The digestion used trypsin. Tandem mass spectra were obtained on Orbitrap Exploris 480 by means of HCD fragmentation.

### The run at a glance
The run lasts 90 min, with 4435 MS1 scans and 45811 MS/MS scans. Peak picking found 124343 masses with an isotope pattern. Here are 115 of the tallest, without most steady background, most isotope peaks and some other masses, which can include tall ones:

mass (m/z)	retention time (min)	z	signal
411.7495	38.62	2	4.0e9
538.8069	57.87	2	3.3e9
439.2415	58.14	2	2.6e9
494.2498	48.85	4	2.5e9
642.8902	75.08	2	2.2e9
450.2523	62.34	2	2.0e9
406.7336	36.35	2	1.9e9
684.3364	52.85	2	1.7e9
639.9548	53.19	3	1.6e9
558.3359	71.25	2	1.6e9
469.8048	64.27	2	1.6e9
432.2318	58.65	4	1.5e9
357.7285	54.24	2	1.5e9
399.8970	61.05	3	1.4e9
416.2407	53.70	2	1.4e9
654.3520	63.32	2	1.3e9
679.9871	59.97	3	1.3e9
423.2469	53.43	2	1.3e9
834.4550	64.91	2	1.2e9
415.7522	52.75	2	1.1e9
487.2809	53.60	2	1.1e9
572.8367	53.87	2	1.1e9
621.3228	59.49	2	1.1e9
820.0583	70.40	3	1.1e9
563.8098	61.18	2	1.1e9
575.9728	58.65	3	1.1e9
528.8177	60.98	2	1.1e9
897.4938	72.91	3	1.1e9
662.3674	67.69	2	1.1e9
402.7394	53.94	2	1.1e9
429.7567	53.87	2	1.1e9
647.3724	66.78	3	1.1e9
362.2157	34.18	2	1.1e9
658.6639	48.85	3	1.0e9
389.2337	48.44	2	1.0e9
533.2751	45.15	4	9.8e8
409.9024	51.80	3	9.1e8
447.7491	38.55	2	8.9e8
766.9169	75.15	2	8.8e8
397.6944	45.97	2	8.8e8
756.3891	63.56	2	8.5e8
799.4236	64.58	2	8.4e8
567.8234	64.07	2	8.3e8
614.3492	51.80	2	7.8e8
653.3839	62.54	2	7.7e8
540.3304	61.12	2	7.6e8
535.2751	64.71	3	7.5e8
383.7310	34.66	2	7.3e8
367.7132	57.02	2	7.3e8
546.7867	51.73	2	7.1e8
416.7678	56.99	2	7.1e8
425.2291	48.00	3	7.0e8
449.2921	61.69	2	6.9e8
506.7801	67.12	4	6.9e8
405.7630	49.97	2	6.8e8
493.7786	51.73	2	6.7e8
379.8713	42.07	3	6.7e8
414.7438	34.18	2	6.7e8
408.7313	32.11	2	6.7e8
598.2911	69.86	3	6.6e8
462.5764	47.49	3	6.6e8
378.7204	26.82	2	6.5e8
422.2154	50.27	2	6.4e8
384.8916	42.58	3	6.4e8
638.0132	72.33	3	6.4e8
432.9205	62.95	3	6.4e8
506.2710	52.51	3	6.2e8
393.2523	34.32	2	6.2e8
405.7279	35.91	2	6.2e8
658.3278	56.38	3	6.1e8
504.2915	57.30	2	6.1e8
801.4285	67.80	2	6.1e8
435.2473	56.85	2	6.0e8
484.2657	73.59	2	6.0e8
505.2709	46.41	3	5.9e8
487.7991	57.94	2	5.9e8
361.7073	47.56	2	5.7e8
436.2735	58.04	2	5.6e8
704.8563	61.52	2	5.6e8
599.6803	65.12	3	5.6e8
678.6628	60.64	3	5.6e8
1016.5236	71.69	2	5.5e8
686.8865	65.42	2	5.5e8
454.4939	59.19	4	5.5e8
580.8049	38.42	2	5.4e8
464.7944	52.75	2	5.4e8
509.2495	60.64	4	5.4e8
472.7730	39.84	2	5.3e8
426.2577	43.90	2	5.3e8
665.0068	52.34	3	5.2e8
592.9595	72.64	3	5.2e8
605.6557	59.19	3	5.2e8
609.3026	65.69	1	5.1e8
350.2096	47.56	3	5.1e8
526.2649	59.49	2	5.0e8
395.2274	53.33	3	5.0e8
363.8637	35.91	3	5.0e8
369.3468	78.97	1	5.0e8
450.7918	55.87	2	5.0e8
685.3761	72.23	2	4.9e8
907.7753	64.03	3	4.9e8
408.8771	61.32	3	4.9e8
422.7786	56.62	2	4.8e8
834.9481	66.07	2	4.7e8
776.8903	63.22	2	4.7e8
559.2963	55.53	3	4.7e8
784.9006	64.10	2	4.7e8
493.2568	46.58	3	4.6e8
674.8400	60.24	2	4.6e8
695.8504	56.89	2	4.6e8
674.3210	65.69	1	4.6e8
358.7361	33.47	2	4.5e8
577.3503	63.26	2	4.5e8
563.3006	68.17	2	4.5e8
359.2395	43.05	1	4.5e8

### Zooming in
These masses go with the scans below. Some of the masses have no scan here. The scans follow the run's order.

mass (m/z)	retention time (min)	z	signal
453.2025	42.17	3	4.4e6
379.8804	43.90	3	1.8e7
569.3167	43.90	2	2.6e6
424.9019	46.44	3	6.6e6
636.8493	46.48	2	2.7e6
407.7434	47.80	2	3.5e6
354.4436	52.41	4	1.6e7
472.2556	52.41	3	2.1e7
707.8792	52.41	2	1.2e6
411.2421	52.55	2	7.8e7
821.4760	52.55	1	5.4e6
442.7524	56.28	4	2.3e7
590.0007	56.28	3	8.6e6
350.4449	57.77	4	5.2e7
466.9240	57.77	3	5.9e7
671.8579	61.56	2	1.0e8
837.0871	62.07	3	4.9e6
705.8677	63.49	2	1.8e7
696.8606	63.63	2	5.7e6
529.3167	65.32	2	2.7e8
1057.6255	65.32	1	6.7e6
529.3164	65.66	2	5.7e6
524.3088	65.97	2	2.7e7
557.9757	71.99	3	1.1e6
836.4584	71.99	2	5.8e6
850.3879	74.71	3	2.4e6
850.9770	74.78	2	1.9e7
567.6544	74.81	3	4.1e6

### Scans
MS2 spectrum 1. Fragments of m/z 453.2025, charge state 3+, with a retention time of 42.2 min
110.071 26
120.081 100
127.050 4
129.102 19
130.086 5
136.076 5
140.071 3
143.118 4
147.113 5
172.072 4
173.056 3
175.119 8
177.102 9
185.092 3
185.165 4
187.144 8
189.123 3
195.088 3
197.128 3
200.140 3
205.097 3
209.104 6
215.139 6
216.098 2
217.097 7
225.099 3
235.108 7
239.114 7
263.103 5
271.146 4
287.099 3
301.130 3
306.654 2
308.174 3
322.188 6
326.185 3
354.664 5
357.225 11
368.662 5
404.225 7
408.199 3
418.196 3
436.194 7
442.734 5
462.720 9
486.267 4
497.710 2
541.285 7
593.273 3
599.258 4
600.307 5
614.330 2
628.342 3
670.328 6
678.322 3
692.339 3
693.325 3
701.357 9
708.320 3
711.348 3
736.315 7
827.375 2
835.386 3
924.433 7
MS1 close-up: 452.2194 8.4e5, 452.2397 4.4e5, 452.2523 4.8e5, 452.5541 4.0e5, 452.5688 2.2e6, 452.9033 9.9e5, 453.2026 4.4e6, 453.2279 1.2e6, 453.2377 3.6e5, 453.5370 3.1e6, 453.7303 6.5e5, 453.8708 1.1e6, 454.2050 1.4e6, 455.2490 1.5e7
First choice: FDGNPSNHYHVA (low)
Peaks accounted for:
mz,ion
110.071,H immonium
120.081,F immonium
136.076,Y immonium
189.123,y2+
235.108,a2+
263.103,b2+
287.099,DGN internal
308.174,y3-H2O+
326.185,y3+
436.194,PSNH internal
462.720,y8++
599.258,PSNHY internal
736.315,PSNHYH internal
827.375,y7+
924.433,y8+

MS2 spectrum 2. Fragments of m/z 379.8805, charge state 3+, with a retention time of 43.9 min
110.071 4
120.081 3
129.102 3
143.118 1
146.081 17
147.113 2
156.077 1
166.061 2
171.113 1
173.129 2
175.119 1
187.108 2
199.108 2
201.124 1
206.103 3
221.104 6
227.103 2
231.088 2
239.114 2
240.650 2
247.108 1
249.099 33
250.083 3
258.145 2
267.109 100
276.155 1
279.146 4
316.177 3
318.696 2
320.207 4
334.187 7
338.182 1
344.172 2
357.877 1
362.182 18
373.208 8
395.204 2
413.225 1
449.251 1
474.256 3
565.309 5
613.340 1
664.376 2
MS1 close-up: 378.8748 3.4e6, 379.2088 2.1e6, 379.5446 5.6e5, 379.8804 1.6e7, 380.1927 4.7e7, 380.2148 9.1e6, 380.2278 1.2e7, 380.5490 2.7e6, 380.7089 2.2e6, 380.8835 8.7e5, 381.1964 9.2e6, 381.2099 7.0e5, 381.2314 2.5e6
First choice: SLHGIGVTPEK (high)
Peaks accounted for:
mz,ion
110.071,H immonium
129.102,y1-H2O+
147.113,y1+
173.129,a2+
187.108,y3++
201.124,b2+
258.145,y2-H2O+
276.155,y2+
338.182,b3+
373.208,y3+
395.204,b4+
474.256,y4+
565.309,b6+
664.376,b7+

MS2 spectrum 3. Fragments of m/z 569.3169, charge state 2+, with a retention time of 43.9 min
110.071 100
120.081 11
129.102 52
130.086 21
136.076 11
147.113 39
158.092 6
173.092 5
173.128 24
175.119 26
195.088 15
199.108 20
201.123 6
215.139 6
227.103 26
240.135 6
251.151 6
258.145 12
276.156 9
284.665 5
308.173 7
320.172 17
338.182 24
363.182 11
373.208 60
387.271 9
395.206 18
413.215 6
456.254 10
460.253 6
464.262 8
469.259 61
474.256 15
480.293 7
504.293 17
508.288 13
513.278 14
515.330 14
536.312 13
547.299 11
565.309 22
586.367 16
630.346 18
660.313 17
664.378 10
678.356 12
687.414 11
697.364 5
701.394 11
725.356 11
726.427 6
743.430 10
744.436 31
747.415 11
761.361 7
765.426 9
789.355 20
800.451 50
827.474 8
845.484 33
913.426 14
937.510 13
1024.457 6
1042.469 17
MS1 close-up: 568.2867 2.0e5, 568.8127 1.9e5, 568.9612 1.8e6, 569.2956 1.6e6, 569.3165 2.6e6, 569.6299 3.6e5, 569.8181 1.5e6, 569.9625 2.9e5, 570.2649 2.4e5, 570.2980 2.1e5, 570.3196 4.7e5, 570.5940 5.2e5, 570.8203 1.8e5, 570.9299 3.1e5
The same neutral mass as scan 2, in a different charge state and at about the same time. Shared peaks include that scan's b3+, b4+, b6+, b7+, y1+, y2+, y3+ and y4+.
First choice: SLHGIGVTPEK (very high)
Peaks accounted for:
mz,ion
110.071,H immonium
129.102,y1-H2O+
130.086,y1-NH3+
147.113,y1+
173.128,a2+
195.088,HG internal
199.108,TP internal
201.123,b2+
227.103,PE internal
251.151,LH internal
258.145,y2-H2O+
276.156,y2+
308.173,LHG internal
320.172,b3-H2O+
338.182,b3+
373.208,y3+
395.206,b4+
460.253,y9-H2O++
469.259,y9++
474.256,y4+
480.293,a5+
508.288,b5+
547.299,b6-H2O+
565.309,b6+
630.346,y6+
664.378,b7+
743.430,y7+
747.415,b8-H2O+
765.426,b8+
800.451,y8+
937.510,y9+
Further peaks fit a co-eluting peptide: GRIEGM(ox)EATGTAQIVR, charge 3, m/z 568.96; its peaks: y1+ 175.119, y3+ 387.271, b4+ 456.254, b5+ 513.278, y4+ 515.330, y5+ 586.367, b6+ 660.313, y6+ 687.414, y7+ 744.436, b7+ 789.355, y8+ 845.484

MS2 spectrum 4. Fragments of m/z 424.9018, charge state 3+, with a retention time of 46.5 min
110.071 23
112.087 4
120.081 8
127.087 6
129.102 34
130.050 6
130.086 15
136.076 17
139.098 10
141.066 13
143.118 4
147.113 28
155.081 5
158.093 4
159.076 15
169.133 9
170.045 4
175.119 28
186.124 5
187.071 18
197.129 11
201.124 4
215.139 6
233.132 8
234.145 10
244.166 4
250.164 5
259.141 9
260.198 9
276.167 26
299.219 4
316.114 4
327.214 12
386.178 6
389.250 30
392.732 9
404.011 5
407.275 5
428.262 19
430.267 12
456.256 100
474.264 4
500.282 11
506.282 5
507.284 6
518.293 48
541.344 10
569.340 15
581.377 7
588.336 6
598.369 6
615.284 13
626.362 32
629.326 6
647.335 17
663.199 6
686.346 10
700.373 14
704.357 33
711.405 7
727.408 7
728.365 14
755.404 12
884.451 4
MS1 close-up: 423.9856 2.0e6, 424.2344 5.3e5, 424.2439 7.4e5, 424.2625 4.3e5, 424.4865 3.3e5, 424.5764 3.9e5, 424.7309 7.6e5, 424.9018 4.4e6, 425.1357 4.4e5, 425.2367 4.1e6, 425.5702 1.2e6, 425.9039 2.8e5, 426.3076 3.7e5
First choice: RVAELGEEITR (very high)
Peaks accounted for:
mz,ion
112.087,R-NH3 immonium
120.081,b2-NH3++
158.093,y1-NH3+
159.076,GE-CO internal
175.119,y1+
186.124,y3-H2O++
187.071,GE internal
197.129,IT-H2O internal
215.139,IT internal
259.141,y2-NH3+
276.167,y2+
299.219,a3+
316.114,GEE internal
327.214,b3+
389.250,y3+
428.262,a4+
456.256,b4+
500.282,y4-H2O+
518.293,y4+
541.344,a5+
569.340,b5+
598.369,a6+
626.362,b6+
629.326,y5-H2O+
647.335,y5+
686.346,y6-H2O+
704.357,y6+
727.408,a7+
755.404,b7+
884.451,b8+

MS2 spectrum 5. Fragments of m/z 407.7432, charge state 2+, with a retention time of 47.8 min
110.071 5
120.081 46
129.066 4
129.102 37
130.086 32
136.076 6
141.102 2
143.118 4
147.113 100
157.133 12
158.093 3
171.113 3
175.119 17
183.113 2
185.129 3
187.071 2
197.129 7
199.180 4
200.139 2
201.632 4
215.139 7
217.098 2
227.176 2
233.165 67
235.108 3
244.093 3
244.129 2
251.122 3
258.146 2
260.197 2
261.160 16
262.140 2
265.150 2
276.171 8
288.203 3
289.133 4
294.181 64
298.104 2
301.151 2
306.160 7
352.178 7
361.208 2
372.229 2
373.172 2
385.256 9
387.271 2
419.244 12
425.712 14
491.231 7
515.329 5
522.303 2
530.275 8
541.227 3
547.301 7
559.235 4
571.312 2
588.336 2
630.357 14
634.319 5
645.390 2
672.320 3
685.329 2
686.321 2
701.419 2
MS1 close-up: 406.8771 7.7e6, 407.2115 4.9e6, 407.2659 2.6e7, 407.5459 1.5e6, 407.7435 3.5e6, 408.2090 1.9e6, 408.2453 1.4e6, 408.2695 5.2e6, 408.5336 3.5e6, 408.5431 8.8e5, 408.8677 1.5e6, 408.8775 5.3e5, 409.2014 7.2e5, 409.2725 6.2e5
First choice: ALDQVIR (high)
Peaks accounted for:
mz,ion
157.133,a2+
158.093,y1-NH3+
175.119,y1+
185.129,b2+
288.203,y2+
372.229,y6++
387.271,y3+
515.329,y4+
630.357,y5+
Further peaks fit a co-eluting peptide: KDEEGLQIMR, charge 3, m/z 406.88; its peaks: b2+ 244.129, y2+ 306.160, b3+ 373.172, y3+ 419.244, y4+ 547.301, b5+ 559.235, b6+ 672.320

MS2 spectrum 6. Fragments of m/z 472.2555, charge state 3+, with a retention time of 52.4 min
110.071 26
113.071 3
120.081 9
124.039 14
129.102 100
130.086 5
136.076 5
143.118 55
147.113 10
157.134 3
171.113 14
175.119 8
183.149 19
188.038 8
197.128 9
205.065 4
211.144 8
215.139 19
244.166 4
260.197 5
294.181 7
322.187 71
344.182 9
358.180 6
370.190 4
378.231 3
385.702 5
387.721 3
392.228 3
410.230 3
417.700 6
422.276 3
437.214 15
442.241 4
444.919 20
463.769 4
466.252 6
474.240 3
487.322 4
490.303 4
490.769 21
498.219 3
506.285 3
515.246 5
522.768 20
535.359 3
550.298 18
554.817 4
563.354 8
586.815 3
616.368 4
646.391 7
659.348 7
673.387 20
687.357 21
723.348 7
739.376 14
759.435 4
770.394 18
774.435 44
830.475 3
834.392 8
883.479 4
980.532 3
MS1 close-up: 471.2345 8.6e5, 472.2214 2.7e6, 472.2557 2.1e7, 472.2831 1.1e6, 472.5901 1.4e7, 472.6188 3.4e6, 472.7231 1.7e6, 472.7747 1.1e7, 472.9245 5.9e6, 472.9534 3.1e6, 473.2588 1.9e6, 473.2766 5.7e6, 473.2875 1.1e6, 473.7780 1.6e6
First choice: ELKPIM(ox)HLDFR (very high)
Peaks accounted for:
mz,ion
110.071,H immonium
120.081,F immonium
175.119,y1+
215.139,a2+
322.187,y2+
344.182,y5++
358.180,PIM(ox) internal
385.702,y6-CH4SO++
417.700,y6++
437.214,y3+
442.241,y7-CH4SO++
466.252,precursor-H2O+++
474.240,y7++
490.769,y8-CH4SO++
522.768,y8++
550.298,y4+
554.817,y9-CH4SO++
563.354,b5-H2O+
586.815,y9++
687.357,y5+
723.348,PIM(ox)HLD internal
770.394,y6-CH4SO+
834.392,y6+
883.479,y7-CH4SO+
980.532,y8-CH4SO+

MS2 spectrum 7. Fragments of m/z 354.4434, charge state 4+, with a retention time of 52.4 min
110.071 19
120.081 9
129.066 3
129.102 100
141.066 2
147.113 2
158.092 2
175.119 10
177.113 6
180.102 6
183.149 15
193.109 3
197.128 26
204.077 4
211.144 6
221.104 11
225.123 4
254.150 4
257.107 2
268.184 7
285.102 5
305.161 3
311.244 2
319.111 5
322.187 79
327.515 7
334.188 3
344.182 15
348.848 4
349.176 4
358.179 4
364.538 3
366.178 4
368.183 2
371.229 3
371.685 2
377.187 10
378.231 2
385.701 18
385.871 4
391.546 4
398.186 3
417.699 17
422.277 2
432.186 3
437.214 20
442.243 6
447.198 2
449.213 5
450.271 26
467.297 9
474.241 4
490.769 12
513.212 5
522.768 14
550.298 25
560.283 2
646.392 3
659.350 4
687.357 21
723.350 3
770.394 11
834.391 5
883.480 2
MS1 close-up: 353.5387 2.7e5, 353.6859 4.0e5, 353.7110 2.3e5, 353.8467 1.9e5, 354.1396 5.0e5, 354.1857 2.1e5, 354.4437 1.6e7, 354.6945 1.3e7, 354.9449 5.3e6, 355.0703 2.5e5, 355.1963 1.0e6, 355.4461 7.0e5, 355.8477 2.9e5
The same neutral mass as scan 6, in a different charge state and at about the same time. Shared peaks include that scan's y3+, y4+, y5+, y5++, y6+, y6++, y7++ and y8++.
First choice: ELKPIM(ox)HLDFR (very high)
Peaks accounted for:
mz,ion
110.071,H immonium
120.081,F immonium
158.092,y1-NH3+
175.119,y1+
177.113,b3-H2O++
183.149,PI-CO internal
211.144,PI internal
225.123,b2-H2O+
257.107,M(ox)H-CO internal
285.102,M(ox)H internal
305.161,y2-NH3+
322.187,y2+
344.182,y5++
348.848,y8+++
358.179,PIM(ox) internal
366.178,HLD internal
371.229,b3+
385.701,y6-CH4SO++
391.546,y9+++
398.186,IM(ox)H internal
417.699,y6++
437.214,y3+
442.243,y7-CH4SO++
450.271,b4-H2O+
474.241,y7++
490.769,y8-CH4SO++
513.212,M(ox)HLD internal
522.768,y8++
550.298,y4+
687.357,y5+
723.350,PIM(ox)HLD internal
770.394,y6-CH4SO+
834.391,y6+
883.480,y7-CH4SO+

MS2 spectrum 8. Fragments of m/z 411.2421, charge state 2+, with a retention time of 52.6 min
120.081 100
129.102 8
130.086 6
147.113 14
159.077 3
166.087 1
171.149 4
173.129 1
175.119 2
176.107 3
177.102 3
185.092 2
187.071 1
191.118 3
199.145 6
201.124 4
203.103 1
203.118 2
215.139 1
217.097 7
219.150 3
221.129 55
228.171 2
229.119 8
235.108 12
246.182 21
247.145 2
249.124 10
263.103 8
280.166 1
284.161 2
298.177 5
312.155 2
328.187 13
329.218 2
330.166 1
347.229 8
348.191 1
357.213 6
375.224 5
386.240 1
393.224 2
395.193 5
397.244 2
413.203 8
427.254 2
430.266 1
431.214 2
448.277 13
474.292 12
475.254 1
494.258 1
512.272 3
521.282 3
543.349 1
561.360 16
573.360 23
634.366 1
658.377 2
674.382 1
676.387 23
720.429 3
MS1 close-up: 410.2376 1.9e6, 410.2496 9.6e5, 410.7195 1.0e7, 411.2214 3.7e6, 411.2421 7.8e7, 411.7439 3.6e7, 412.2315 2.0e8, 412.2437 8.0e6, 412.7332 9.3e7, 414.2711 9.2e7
First choice: TFVVEVK (very high)
Peaks accounted for:
mz,ion
120.081,F immonium
129.102,y1-H2O+
130.086,y1-NH3+
147.113,y1+
171.149,VV-CO internal
199.145,VV internal
201.124,VE-CO internal
219.150,FV-CO internal
221.129,a2+
228.171,y2-H2O+
229.119,VE internal
246.182,y2+
247.145,FV internal
249.124,b2+
328.187,VVE internal
348.191,b3+
357.213,y3-H2O+
375.224,y3+
427.254,VVEV internal
474.292,y4+
475.254,FVVE internal
573.360,y5+
720.429,y6+

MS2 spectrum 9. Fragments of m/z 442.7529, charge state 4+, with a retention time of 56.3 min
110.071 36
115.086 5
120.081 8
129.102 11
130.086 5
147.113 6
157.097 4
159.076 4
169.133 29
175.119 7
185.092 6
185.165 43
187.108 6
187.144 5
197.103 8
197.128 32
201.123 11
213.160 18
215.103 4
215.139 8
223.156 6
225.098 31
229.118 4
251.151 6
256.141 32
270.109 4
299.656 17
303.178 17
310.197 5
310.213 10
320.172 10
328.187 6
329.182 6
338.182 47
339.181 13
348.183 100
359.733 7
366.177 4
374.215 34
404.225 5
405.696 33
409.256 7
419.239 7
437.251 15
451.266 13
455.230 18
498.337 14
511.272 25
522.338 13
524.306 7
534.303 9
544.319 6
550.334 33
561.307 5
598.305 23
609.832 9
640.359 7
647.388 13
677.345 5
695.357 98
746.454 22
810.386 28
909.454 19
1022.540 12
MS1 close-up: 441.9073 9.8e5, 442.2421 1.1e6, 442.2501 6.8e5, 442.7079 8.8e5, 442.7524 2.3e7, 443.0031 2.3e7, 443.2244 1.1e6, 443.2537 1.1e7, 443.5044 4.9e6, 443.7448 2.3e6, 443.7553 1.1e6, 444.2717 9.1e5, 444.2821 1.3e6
First choice: VLSHLPVIVDPSHAAGR (very high)
Peaks accounted for:
mz,ion
110.071,H immonium
157.097,PS-CO internal
169.133,PV-CO internal
175.119,y1+
185.092,PS internal
185.165,a2+
187.108,VD-CO internal
197.103,SH-CO internal
197.128,PV internal
201.123,LS internal
213.160,b2+
215.103,VD internal
223.156,HL-CO internal
225.098,SH internal
251.151,HL internal
256.141,y5++
299.656,y6++
303.178,y3+
310.213,LPV internal
320.172,LSH-H2O internal
328.187,IVD internal
338.182,LSH internal
339.181,y7-H2O++
348.183,y7++
374.215,y4+
405.696,y8++
409.256,a4+
419.239,b4-H2O+
437.251,b4+
451.266,LSHL internal
455.230,y9++
511.272,y5+
522.338,a5+
524.306,PVIVD internal
550.334,b5+
561.307,y11++
598.305,y6+
609.832,y12++
647.388,b6+
677.345,y7-H2O+
695.357,y7+
746.454,b7+
810.386,y8+
909.454,y9+
1022.540,y10+

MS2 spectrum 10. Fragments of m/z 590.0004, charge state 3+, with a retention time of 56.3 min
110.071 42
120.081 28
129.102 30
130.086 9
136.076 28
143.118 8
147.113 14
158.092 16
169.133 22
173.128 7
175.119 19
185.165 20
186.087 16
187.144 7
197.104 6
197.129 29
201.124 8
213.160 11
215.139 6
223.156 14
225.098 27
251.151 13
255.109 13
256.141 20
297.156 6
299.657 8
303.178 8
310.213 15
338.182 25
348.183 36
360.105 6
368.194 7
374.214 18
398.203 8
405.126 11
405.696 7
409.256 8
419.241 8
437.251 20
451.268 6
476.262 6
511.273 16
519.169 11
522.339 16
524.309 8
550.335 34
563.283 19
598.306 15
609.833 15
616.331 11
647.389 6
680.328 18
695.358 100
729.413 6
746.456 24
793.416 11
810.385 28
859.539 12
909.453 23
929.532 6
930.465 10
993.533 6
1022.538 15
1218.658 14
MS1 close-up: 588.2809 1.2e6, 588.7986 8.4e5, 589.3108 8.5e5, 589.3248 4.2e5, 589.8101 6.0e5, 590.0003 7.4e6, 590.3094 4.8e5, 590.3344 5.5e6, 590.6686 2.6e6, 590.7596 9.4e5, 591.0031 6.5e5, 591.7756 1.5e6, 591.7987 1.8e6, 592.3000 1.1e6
Same neutral mass as scan 9, at another charge and at about the same time. Recurring here: scan 9's y6++, y7+, y7++, y8+, y8++, y9+, y10+ and y12++.
First choice: VLSHLPVIVDPSHAAGR (very high)
Peaks accounted for:
mz,ion
110.071,H immonium
158.092,y1-NH3+
169.133,PV-CO internal
173.128,LS-CO internal
175.119,y1+
185.165,a2+
197.104,SH-CO internal
197.129,PV internal
201.124,LS internal
213.160,b2+
223.156,HL-CO internal
225.098,SH internal
251.151,HL internal
256.141,y5++
299.657,y6++
303.178,y3+
310.213,LPV internal
338.182,LSH internal
348.183,y7++
374.214,y4+
405.696,y8++
409.256,a4+
419.241,b4-H2O+
437.251,b4+
451.268,LSHL internal
511.273,y5+
522.339,a5+
524.309,PVIVD internal
550.335,b5+
598.306,y6+
609.833,y12++
647.389,b6+
695.358,y7+
746.456,b7+
810.385,y8+
859.539,b8+
909.453,y9+
1022.538,y10+
1218.658,y12+

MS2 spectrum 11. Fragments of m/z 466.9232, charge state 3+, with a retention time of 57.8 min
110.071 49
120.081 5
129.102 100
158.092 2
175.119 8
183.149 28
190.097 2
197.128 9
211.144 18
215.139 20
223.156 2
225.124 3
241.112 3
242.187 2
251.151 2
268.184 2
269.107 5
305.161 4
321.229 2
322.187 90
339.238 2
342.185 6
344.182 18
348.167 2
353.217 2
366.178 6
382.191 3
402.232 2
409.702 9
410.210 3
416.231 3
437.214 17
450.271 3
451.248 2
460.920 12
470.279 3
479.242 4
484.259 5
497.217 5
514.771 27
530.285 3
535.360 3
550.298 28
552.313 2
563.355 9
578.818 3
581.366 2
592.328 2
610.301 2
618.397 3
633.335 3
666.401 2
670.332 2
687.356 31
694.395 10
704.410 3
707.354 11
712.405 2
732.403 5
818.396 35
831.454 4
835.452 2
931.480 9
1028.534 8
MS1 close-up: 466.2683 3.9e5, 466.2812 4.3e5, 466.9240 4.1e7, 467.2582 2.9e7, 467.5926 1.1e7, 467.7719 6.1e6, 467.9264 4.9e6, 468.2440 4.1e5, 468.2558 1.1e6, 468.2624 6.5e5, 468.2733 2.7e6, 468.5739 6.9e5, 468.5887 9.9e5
Relative to scan 7, this peptide measures about 16.00 Da lighter. The peaks in common include that scan's y1+, y2+, y3+, y4+, y5+ and y5++. Moved by the same mass, divided by the ion's charge: scan 7's y6+ to 818.396, y6++ to 409.702, y8++ to 514.771.
First choice: ELKPIMHLDFR (very high)
Peaks accounted for:
mz,ion
110.071,H immonium
120.081,F immonium
158.092,y1-NH3+
175.119,y1+
183.149,PI-CO internal
211.144,PI internal
215.139,a2+
223.156,HL-CO internal
225.124,b2-H2O+
241.112,MH-CO internal
242.187,LK internal
251.151,HL internal
269.107,MH internal
305.161,y2-NH3+
322.187,y2+
339.238,LKP internal
342.185,PIM internal
344.182,y5++
353.217,b3-H2O+
366.178,HLD internal
382.191,IMH internal
409.702,y6++
416.231,b7-H2O++
437.214,y3+
450.271,b4-H2O+
460.920,precursor-H2O+++
470.279,KPIM internal
479.242,PIMH internal
497.217,MHLD internal
514.771,y8++
530.285,b9-H2O++
550.298,y4+
563.355,b5-H2O+
578.818,y9++
581.366,b5+
592.328,PIMHL internal
670.332,y5-NH3+
687.356,y5+
694.395,b6-H2O+
707.354,PIMHLD internal
712.405,b6+
818.396,y6+
831.454,b7-H2O+
931.480,y7+
1028.534,y8+

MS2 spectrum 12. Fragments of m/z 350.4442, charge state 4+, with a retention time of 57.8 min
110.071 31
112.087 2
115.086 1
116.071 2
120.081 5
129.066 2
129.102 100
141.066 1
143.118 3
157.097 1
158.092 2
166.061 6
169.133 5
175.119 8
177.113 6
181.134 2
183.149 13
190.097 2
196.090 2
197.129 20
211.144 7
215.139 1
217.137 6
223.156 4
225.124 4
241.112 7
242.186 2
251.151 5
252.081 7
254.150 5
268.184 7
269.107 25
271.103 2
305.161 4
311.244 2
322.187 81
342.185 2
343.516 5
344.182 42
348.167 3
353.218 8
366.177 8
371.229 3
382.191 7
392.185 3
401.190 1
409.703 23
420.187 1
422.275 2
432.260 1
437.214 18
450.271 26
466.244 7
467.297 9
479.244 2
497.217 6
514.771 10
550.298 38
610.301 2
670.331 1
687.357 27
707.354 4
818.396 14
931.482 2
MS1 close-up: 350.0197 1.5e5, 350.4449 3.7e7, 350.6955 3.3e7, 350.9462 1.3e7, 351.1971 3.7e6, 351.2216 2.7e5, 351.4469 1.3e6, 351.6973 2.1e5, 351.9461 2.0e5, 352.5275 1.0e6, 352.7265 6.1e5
The same neutral mass as scan 11, at another charge and at about the same time. Recurring here: that scan's y3+, y4+, y5+, y5++, y6+, y6++, y7+ and y8++.
First choice: ELKPIMHLDFR (very high)
Peaks accounted for:
mz,ion
110.071,H immonium
112.087,R-NH3 immonium
120.081,F immonium
158.092,y1-NH3+
175.119,y1+
177.113,b3-H2O++
183.149,PI-CO internal
211.144,PI internal
215.139,a2+
223.156,HL-CO internal
225.124,b2-H2O+
241.112,MH-CO internal
242.186,LK internal
251.151,HL internal
269.107,MH internal
305.161,y2-NH3+
322.187,y2+
342.185,PIM internal
343.516,y8+++
344.182,y5++
353.218,b3-H2O+
366.177,HLD internal
371.229,b3+
382.191,IMH internal
401.190,y6-NH3++
409.703,y6++
420.187,y3-NH3+
437.214,y3+
450.271,b4-H2O+
466.244,y7++
479.244,PIMH internal
497.217,MHLD internal
514.771,y8++
550.298,y4+
670.331,y5-NH3+
687.357,y5+
707.354,PIMHLD internal
818.396,y6+
931.482,y7+

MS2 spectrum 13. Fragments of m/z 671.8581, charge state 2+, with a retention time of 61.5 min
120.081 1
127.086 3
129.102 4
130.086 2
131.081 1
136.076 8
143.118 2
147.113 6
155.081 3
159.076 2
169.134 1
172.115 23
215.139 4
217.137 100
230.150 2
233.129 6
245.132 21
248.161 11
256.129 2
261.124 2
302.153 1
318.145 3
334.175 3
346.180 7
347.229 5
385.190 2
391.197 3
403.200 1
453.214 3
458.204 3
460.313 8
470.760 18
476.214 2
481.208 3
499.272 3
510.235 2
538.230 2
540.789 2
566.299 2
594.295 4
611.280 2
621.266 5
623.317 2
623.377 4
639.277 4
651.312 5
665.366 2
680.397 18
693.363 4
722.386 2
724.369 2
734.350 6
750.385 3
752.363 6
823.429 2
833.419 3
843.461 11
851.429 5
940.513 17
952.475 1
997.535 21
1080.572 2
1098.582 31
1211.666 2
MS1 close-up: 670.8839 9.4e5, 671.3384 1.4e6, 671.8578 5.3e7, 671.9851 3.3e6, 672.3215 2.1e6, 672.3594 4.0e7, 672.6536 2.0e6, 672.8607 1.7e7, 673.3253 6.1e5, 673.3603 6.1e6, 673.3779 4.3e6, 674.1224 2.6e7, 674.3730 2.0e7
First choice: MITGPYGYLVTK (very high)
Peaks accounted for:
mz,ion
127.086,GP-CO internal
129.102,y1-H2O+
130.086,y1-NH3+
131.081,TG-CO internal
136.076,Y immonium
147.113,y1+
155.081,GP internal
159.076,TG internal
215.139,IT internal
217.137,a2+
230.150,y2-H2O+
233.129,PY-CO internal
245.132,b2+
248.161,y2+
256.129,TGP internal
261.124,PY internal
318.145,GPY internal
334.175,GYL internal
346.180,b3+
347.229,y3+
385.190,b4-H2O+
403.200,b4+
460.313,y4+
470.760,y8++
481.208,PYGY internal
499.272,y9++
540.789,y10-H2O++
594.295,PYGYL internal
623.377,y5+
680.397,y6+
693.363,PYGYLV internal
843.461,y7+
940.513,y8+
997.535,y9+
1080.572,y10-H2O+
1098.582,y10+
1211.666,y11+

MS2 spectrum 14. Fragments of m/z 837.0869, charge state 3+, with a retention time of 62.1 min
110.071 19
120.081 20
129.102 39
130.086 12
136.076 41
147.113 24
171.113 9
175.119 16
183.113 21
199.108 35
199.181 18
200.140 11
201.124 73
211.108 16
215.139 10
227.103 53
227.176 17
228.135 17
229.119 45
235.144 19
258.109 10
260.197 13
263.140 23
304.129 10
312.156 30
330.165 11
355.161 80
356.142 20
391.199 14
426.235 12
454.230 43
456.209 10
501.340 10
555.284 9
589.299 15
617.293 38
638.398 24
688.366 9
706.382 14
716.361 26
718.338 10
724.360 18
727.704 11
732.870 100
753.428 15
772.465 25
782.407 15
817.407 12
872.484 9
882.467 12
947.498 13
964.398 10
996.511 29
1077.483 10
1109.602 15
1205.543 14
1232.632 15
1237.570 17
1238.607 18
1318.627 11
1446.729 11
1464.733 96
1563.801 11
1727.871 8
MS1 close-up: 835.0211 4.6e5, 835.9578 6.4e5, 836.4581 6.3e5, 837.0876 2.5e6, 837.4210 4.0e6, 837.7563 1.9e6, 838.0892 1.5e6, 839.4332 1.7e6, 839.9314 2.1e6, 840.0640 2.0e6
First choice: EVTPEQVYVPEELNEDHLQLK (very high)
Peaks accounted for:
mz,ion
110.071,H immonium
129.102,y1-H2O+
130.086,y1-NH3+
136.076,Y immonium
147.113,y1+
171.113,TP-CO internal
199.108,TP internal
200.140,QV-CO internal
201.124,a2+
211.108,b2-H2O+
227.103,PE internal
228.135,QV internal
229.119,b2+
235.144,VY-CO internal
258.109,EQ internal
260.197,y2+
263.140,VY internal
312.156,b3-H2O+
330.165,b3+
355.161,PEQ internal
356.142,PEE internal
391.199,QVY internal
454.230,PEQV internal
456.209,TPEQ internal
501.340,y4+
617.293,PEQVY internal
638.398,y5+
716.361,PEQVYV internal
724.360,y12-NH3++
732.870,y12++
753.428,y6+
782.407,y13++
882.467,y7+
996.511,y8+
1109.602,y9+
1446.729,y12-H2O+
1464.733,y12+
1563.801,y13+

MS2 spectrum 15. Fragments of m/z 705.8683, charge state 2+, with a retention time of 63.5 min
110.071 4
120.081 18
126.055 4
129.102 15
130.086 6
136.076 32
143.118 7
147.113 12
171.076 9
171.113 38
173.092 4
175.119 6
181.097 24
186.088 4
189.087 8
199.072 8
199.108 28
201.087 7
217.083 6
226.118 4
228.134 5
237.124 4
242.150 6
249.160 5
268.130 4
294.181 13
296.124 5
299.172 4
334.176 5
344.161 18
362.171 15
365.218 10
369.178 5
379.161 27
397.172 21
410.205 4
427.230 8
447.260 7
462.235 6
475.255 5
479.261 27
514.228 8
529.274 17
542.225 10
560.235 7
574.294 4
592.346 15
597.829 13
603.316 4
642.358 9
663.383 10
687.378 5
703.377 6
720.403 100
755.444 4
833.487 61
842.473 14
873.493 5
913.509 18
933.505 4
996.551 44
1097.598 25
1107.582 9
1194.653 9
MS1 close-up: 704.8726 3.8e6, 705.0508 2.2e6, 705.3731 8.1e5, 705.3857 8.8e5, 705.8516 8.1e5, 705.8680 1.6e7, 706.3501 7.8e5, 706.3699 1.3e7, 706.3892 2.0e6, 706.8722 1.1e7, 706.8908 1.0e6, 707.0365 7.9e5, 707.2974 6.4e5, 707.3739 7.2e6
First choice: ESPTYLGAINAFK (very high)
Peaks accounted for:
mz,ion
120.081,F immonium
129.102,y1-H2O+
130.086,y1-NH3+
136.076,Y immonium
143.118,LG-CO internal
147.113,y1+
171.113,LG internal
181.097,PT-H2O internal
186.088,NA internal
189.087,a2+
199.072,b2-H2O+
199.108,PT internal
217.083,b2+
228.134,IN internal
242.150,LGA internal
294.181,y2+
296.124,b3-H2O+
299.172,AIN internal
334.176,YLG internal
344.161,PTY-H2O internal
362.171,PTY internal
365.218,y3+
397.172,b4-H2O+
462.235,y4-NH3+
475.255,PTYL internal
479.261,y4+
560.235,b5-H2O+
592.346,y5+
597.829,y11++
603.316,PTYLGA internal
663.383,y6+
703.377,y7-NH3+
720.403,y7+
833.487,y8+
996.551,y9+
1097.598,y10+
1194.653,y11+

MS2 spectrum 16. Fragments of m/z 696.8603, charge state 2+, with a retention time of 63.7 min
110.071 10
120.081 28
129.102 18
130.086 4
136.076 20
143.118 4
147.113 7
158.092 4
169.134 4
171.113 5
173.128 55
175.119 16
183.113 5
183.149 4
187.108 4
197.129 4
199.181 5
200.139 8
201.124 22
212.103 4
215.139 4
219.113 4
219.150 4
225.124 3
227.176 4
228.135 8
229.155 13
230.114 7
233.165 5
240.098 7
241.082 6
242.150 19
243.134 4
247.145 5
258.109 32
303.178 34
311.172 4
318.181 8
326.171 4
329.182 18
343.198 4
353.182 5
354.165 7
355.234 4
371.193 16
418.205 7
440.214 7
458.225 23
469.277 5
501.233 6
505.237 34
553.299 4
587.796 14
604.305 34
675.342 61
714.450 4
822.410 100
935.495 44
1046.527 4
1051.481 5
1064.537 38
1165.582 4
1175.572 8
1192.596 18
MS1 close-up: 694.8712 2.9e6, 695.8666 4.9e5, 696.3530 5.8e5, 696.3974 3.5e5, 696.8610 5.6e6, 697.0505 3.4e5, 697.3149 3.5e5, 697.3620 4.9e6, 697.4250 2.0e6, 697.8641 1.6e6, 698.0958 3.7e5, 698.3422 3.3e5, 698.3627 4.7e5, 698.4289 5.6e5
First choice: SIQELFAVSDAGR (very high)
Peaks accounted for:
mz,ion
120.081,F immonium
143.118,AV-CO internal
158.092,y1-NH3+
171.113,AV internal
173.128,a2+
175.119,y1+
183.113,b2-H2O+
187.108,VS internal
201.124,b2+
215.139,EL-CO internal
219.113,FA internal
225.124,EL-H2O internal
230.114,QE-CO internal
240.098,QE-H2O internal
242.150,IQ internal
243.134,EL internal
258.109,QE internal
303.178,y3+
311.172,b3-H2O+
318.181,FAV internal
329.182,b3+
353.182,IQE-H2O internal
371.193,IQE internal
418.205,y4+
440.214,b4-H2O+
458.225,b4+
505.237,y5+
553.299,b5-H2O+
587.796,y11-H2O++
604.305,y6+
675.342,y7+
822.410,y8+
935.495,y9+
1046.527,y10-H2O+
1064.537,y10+
1175.572,y11-NH3+
1192.596,y11+

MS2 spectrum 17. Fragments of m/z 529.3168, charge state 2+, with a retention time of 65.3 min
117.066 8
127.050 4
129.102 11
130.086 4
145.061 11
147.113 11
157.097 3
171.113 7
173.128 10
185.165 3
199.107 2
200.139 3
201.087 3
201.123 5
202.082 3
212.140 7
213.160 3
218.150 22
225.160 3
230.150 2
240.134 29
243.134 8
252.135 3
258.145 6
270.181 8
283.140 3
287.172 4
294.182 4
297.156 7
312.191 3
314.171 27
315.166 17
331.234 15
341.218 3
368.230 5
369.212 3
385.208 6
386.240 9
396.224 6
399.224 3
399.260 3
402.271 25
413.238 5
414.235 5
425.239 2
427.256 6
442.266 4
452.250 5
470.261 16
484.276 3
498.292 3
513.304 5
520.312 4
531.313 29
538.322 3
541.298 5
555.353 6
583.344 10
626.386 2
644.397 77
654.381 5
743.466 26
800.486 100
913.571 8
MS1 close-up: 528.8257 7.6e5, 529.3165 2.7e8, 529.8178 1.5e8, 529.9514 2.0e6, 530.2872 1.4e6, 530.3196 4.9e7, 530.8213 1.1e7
First choice: GSLGVLEALAK (very high)
Peaks accounted for:
mz,ion
117.066,a2+
127.050,b2-H2O+
129.102,y1-H2O+
130.086,y1-NH3+
145.061,b2+
147.113,y1+
157.097,GV internal
171.113,LG internal
185.165,VL-CO internal
200.139,y2-H2O+
201.087,EA internal
201.123,y2-NH3+
213.160,VL internal
218.150,y2+
230.150,a3+
240.134,b3-H2O+
243.134,LE internal
258.145,b3+
270.181,LGV internal
287.172,a4+
297.156,b4-H2O+
314.171,LEA internal
315.166,b4+
331.234,y3+
385.208,EALA internal
386.240,a5+
396.224,b5-H2O+
399.224,GVLE internal
402.271,y4+
413.238,VLEA internal
414.235,b5+
427.256,LEAL internal
513.304,y5-H2O+
520.312,precursor-H2O++
531.313,y5+
626.386,y6-H2O+
644.397,y6+
743.466,y7+
800.486,y8+
913.571,y9+

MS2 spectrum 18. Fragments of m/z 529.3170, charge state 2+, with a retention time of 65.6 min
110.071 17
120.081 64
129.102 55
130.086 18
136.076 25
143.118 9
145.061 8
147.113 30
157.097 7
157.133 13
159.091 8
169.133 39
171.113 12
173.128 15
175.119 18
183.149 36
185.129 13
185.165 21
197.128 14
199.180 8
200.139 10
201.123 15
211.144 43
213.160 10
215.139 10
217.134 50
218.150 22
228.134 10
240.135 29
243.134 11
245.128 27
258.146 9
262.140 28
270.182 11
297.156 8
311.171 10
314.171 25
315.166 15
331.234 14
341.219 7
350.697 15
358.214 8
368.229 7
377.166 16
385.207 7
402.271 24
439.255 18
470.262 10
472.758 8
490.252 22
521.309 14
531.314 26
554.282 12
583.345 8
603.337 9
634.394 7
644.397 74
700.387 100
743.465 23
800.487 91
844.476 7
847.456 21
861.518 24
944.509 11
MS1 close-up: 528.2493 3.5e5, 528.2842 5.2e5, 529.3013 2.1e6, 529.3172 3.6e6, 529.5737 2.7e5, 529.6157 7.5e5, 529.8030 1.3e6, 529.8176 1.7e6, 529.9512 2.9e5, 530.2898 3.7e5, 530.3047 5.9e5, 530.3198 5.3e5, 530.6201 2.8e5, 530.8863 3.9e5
Same precursor as scan 17 and at about the same time. The peaks in common include that scan's y1+, y2+, y3+, y4+, y5+, y6+, y7+ and y8+.
First choice: GSLGVLEALAK (very high)
Peaks accounted for:
mz,ion
129.102,y1-H2O+
130.086,y1-NH3+
145.061,b2+
147.113,y1+
200.139,y2-H2O+
201.123,y2-NH3+
218.150,y2+
240.135,b3-H2O+
258.146,b3+
270.182,LGV internal
297.156,b4-H2O+
314.171,LEA internal
315.166,b4+
331.234,y3+
385.207,EALA internal
402.271,y4+
531.314,y5+
644.397,y6+
743.465,y7+
800.487,y8+

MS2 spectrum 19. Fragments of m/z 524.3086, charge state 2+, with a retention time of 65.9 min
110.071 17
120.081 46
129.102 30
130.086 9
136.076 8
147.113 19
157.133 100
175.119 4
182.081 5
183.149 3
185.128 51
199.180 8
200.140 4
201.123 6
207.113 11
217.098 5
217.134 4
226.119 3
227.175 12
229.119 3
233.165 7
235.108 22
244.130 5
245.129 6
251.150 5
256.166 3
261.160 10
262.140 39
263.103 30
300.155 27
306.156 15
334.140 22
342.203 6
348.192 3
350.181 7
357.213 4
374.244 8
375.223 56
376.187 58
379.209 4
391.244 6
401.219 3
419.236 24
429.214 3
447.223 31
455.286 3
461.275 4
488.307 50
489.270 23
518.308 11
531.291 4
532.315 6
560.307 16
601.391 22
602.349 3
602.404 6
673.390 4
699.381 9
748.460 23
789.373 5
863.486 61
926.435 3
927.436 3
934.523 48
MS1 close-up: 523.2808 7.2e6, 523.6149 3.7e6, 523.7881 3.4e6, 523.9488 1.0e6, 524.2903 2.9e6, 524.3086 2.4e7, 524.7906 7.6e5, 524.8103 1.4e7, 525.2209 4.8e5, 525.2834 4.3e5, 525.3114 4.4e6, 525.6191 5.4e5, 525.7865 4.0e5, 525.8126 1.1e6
First choice: LADFIILDK (very high)
Peaks accounted for:
mz,ion
120.081,F immonium
129.102,y1-H2O+
130.086,y1-NH3+
147.113,y1+
157.133,a2+
185.128,b2+
199.180,II-CO internal
201.123,LD-CO internal
227.175,II internal
229.119,LD internal
233.165,FI-CO internal
235.108,DF-CO internal
244.130,y2-H2O+
261.160,FI internal
262.140,y2+
263.103,DF internal
300.155,b3+
334.140,ADF internal
342.203,ILD internal
357.213,y3-H2O+
374.244,FII internal
375.223,y3+
376.187,DFI internal
429.214,b4-H2O+
447.223,b4+
455.286,IILD internal
488.307,y4+
489.270,DFII internal
532.315,a5+
560.307,b5+
601.391,y5+
673.390,b6+
748.460,y6+
863.486,y7+
934.523,y8+

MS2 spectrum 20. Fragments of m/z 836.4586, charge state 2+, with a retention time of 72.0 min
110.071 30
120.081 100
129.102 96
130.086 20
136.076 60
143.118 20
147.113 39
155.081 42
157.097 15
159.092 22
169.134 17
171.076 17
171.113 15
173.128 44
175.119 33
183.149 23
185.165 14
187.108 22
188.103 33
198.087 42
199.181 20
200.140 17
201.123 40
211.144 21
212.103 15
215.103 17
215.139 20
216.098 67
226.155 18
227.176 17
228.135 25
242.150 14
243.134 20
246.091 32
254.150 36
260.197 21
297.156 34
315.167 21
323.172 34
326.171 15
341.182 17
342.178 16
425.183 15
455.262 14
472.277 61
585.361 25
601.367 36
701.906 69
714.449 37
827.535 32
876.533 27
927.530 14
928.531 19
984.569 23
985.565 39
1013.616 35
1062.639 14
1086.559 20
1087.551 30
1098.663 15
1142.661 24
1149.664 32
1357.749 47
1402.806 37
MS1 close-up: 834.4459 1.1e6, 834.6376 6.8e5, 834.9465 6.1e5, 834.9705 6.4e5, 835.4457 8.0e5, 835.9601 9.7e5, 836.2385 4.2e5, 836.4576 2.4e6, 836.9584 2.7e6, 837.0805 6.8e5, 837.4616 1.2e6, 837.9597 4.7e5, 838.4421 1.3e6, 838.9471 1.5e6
First choice: NTVSQEWLINNILK (very high)
Peaks accounted for:
mz,ion
129.102,y1-H2O+
130.086,y1-NH3+
147.113,y1+
159.092,W immonium
188.103,a2+
198.087,b2-H2O+
216.098,b2+
260.197,y2+
297.156,b3-H2O+
315.167,b3+
342.178,INN internal
455.262,LINN internal
601.367,y5+
714.449,y6+
827.535,y7+
1013.616,y8+
1142.661,y9+
1357.749,y11+

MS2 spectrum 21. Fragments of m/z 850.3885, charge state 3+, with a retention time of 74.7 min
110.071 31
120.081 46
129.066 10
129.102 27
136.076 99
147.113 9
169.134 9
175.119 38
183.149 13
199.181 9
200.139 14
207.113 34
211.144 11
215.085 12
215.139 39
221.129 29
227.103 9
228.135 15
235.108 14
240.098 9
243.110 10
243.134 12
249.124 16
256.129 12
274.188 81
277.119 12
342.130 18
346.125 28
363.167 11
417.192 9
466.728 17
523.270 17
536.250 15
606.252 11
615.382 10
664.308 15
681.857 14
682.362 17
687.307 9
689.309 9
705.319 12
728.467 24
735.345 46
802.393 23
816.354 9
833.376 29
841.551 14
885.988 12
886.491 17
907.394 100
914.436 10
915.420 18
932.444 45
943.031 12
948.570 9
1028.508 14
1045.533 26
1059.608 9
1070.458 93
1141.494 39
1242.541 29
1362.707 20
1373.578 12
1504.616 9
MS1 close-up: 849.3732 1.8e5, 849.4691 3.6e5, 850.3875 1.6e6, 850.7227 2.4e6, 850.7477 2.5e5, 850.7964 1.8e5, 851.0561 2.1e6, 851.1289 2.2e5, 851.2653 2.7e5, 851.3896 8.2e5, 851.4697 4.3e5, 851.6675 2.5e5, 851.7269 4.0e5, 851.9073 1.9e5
First choice: TFNQDVQVIMMTAYGDAQTMER (very high)
Peaks accounted for:
mz,ion
120.081,F immonium
136.076,Y immonium
175.119,y1+
200.139,VQ-CO internal
207.113,AY-CO internal
221.129,a2+
228.135,VQ internal
235.108,AY internal
243.110,NQ internal
249.124,b2+
363.167,b3+
417.192,y3-H2O+
536.250,y4+
606.252,b5+
664.308,y5+
705.319,b6+
735.345,y6+
816.354,b7-NH3+
833.376,b7+
907.394,y8+
914.436,b8-H2O+
915.420,b8-NH3+
932.444,b8+
1028.508,b9-NH3+
1045.533,b9+
1070.458,y9+
1141.494,y10+
1242.541,y11+
1373.578,y12+
1504.616,y13+

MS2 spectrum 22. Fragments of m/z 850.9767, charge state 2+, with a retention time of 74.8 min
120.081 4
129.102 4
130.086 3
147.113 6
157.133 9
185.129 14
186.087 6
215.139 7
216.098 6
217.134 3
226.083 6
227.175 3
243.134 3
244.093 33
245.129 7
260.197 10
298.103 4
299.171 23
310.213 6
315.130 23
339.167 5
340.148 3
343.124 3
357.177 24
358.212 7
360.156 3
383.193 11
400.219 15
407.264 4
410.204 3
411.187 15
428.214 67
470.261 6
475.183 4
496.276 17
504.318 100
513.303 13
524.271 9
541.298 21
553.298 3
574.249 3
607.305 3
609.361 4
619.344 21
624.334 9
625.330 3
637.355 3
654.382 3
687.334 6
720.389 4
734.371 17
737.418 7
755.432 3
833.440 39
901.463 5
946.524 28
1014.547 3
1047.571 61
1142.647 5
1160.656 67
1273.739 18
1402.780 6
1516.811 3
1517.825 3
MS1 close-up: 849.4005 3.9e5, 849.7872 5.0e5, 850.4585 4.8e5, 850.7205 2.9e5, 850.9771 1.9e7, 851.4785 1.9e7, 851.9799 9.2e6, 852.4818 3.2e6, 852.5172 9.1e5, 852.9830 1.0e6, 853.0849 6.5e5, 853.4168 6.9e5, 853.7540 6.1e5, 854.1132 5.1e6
First choice: IANEILTIVDDPFLK (very high)
Peaks accounted for:
mz,ion
120.081,F immonium
129.102,y1-H2O+
130.086,y1-NH3+
147.113,y1+
157.133,a2+
185.129,b2+
186.087,AN internal
215.139,LT internal
216.098,NE-CO internal
217.134,PF-CO internal
226.083,NE-H2O internal
227.175,IL internal
243.134,EI internal
244.093,NE internal
245.129,PF internal
260.197,y2+
299.171,b3+
315.130,ANE internal
339.167,NEI-H2O internal
357.177,NEI internal
358.212,PFL internal
360.156,DPF internal
400.219,a4+
407.264,y3+
410.204,b4-H2O+
411.187,b4-NH3+
428.214,b4+
470.261,NEIL internal
475.183,DDPF internal
504.318,y4+
513.303,a5+
524.271,b5-NH3+
541.298,b5+
619.344,y5+
637.355,b6-NH3+
654.382,b6+
734.371,y6+
737.418,b7-H2O+
755.432,b7+
833.440,y7+
946.524,y8+
1047.571,y9+
1142.647,y10-H2O+
1160.656,y10+
1273.739,y11+
1402.780,y12+

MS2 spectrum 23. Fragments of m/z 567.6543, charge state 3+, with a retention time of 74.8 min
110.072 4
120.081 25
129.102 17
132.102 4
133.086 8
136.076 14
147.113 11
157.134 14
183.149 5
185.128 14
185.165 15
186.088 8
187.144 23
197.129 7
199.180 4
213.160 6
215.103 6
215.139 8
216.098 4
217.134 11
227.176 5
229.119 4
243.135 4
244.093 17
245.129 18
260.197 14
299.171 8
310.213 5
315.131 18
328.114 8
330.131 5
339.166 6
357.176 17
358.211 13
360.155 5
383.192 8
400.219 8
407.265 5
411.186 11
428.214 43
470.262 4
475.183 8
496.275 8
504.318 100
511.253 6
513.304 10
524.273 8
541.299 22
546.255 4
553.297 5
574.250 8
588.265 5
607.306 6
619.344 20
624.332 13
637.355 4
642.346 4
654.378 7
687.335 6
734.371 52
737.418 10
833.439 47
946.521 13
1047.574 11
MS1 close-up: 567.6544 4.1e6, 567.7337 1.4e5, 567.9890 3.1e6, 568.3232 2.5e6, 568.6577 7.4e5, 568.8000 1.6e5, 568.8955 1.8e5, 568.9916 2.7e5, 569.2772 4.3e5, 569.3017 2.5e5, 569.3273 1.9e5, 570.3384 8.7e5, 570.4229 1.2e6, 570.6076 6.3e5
The same neutral mass as scan 22, at another charge and at about the same time. Recurring here: that scan's y2+, y3+, y4+, y5+, y6+, y7+, y8+ and y9+.
First choice: IANEILTIVDDPFLK (very high)
Peaks accounted for:
mz,ion
120.081,F immonium
129.102,y1-H2O+
147.113,y1+
157.134,a2+
185.128,b2+
185.165,IV-CO internal
186.088,AN internal
187.144,LT-CO internal
197.129,LT-H2O internal
199.180,IL-CO internal
213.160,IV internal
215.103,VD internal
215.139,LT internal
216.098,NE-CO internal
217.134,PF-CO internal
227.176,IL internal
243.135,EI internal
244.093,NE internal
245.129,PF internal
260.197,y2+
299.171,b3+
315.131,ANE internal
328.114,DDP internal
330.131,VDD internal
339.166,NEI-H2O internal
357.176,NEI internal
358.211,PFL internal
360.155,DPF internal
400.219,a4+
407.265,y3+
411.186,b4-NH3+
428.214,b4+
470.262,NEIL internal
475.183,DDPF internal
504.318,y4+
513.304,a5+
524.273,b5-NH3+
541.299,b5+
619.344,y5+
637.355,b6-NH3+
654.378,b6+
734.371,y6+
737.418,b7-H2O+
833.439,y7+
946.521,y8+
1047.574,y9+

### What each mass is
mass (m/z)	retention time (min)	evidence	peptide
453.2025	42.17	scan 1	FDGNPSNHYHVA (uncertain)
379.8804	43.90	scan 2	SLHGIGVTPEK
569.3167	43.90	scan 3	SLHGIGVTPEK
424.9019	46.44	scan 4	RVAELGEEITR
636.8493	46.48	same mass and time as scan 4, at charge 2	RVAELGEEITR
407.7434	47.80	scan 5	ALDQVIR
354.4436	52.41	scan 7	ELKPIM(ox)HLDFR
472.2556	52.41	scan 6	ELKPIM(ox)HLDFR
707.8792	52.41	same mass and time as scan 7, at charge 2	ELKPIM(ox)HLDFR
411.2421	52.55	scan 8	TFVVEVK
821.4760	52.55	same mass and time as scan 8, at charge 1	TFVVEVK
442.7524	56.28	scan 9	VLSHLPVIVDPSHAAGR
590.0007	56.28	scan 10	VLSHLPVIVDPSHAAGR
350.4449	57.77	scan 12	ELKPIMHLDFR
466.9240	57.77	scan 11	ELKPIMHLDFR
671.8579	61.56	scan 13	MITGPYGYLVTK
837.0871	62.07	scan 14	EVTPEQVYVPEELNEDHLQLK
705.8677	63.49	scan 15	ESPTYLGAINAFK
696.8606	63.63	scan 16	SIQELFAVSDAGR
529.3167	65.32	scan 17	GSLGVLEALAK
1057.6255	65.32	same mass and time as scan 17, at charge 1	GSLGVLEALAK
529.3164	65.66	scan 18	GSLGVLEALAK
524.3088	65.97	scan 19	LADFIILDK
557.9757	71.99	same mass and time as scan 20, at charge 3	NTVSQEWLINNILK
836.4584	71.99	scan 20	NTVSQEWLINNILK
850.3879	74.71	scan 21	TFNQDVQVIMMTAYGDAQTMER
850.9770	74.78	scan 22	IANEILTIVDDPFLK
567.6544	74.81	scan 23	IANEILTIVDDPFLK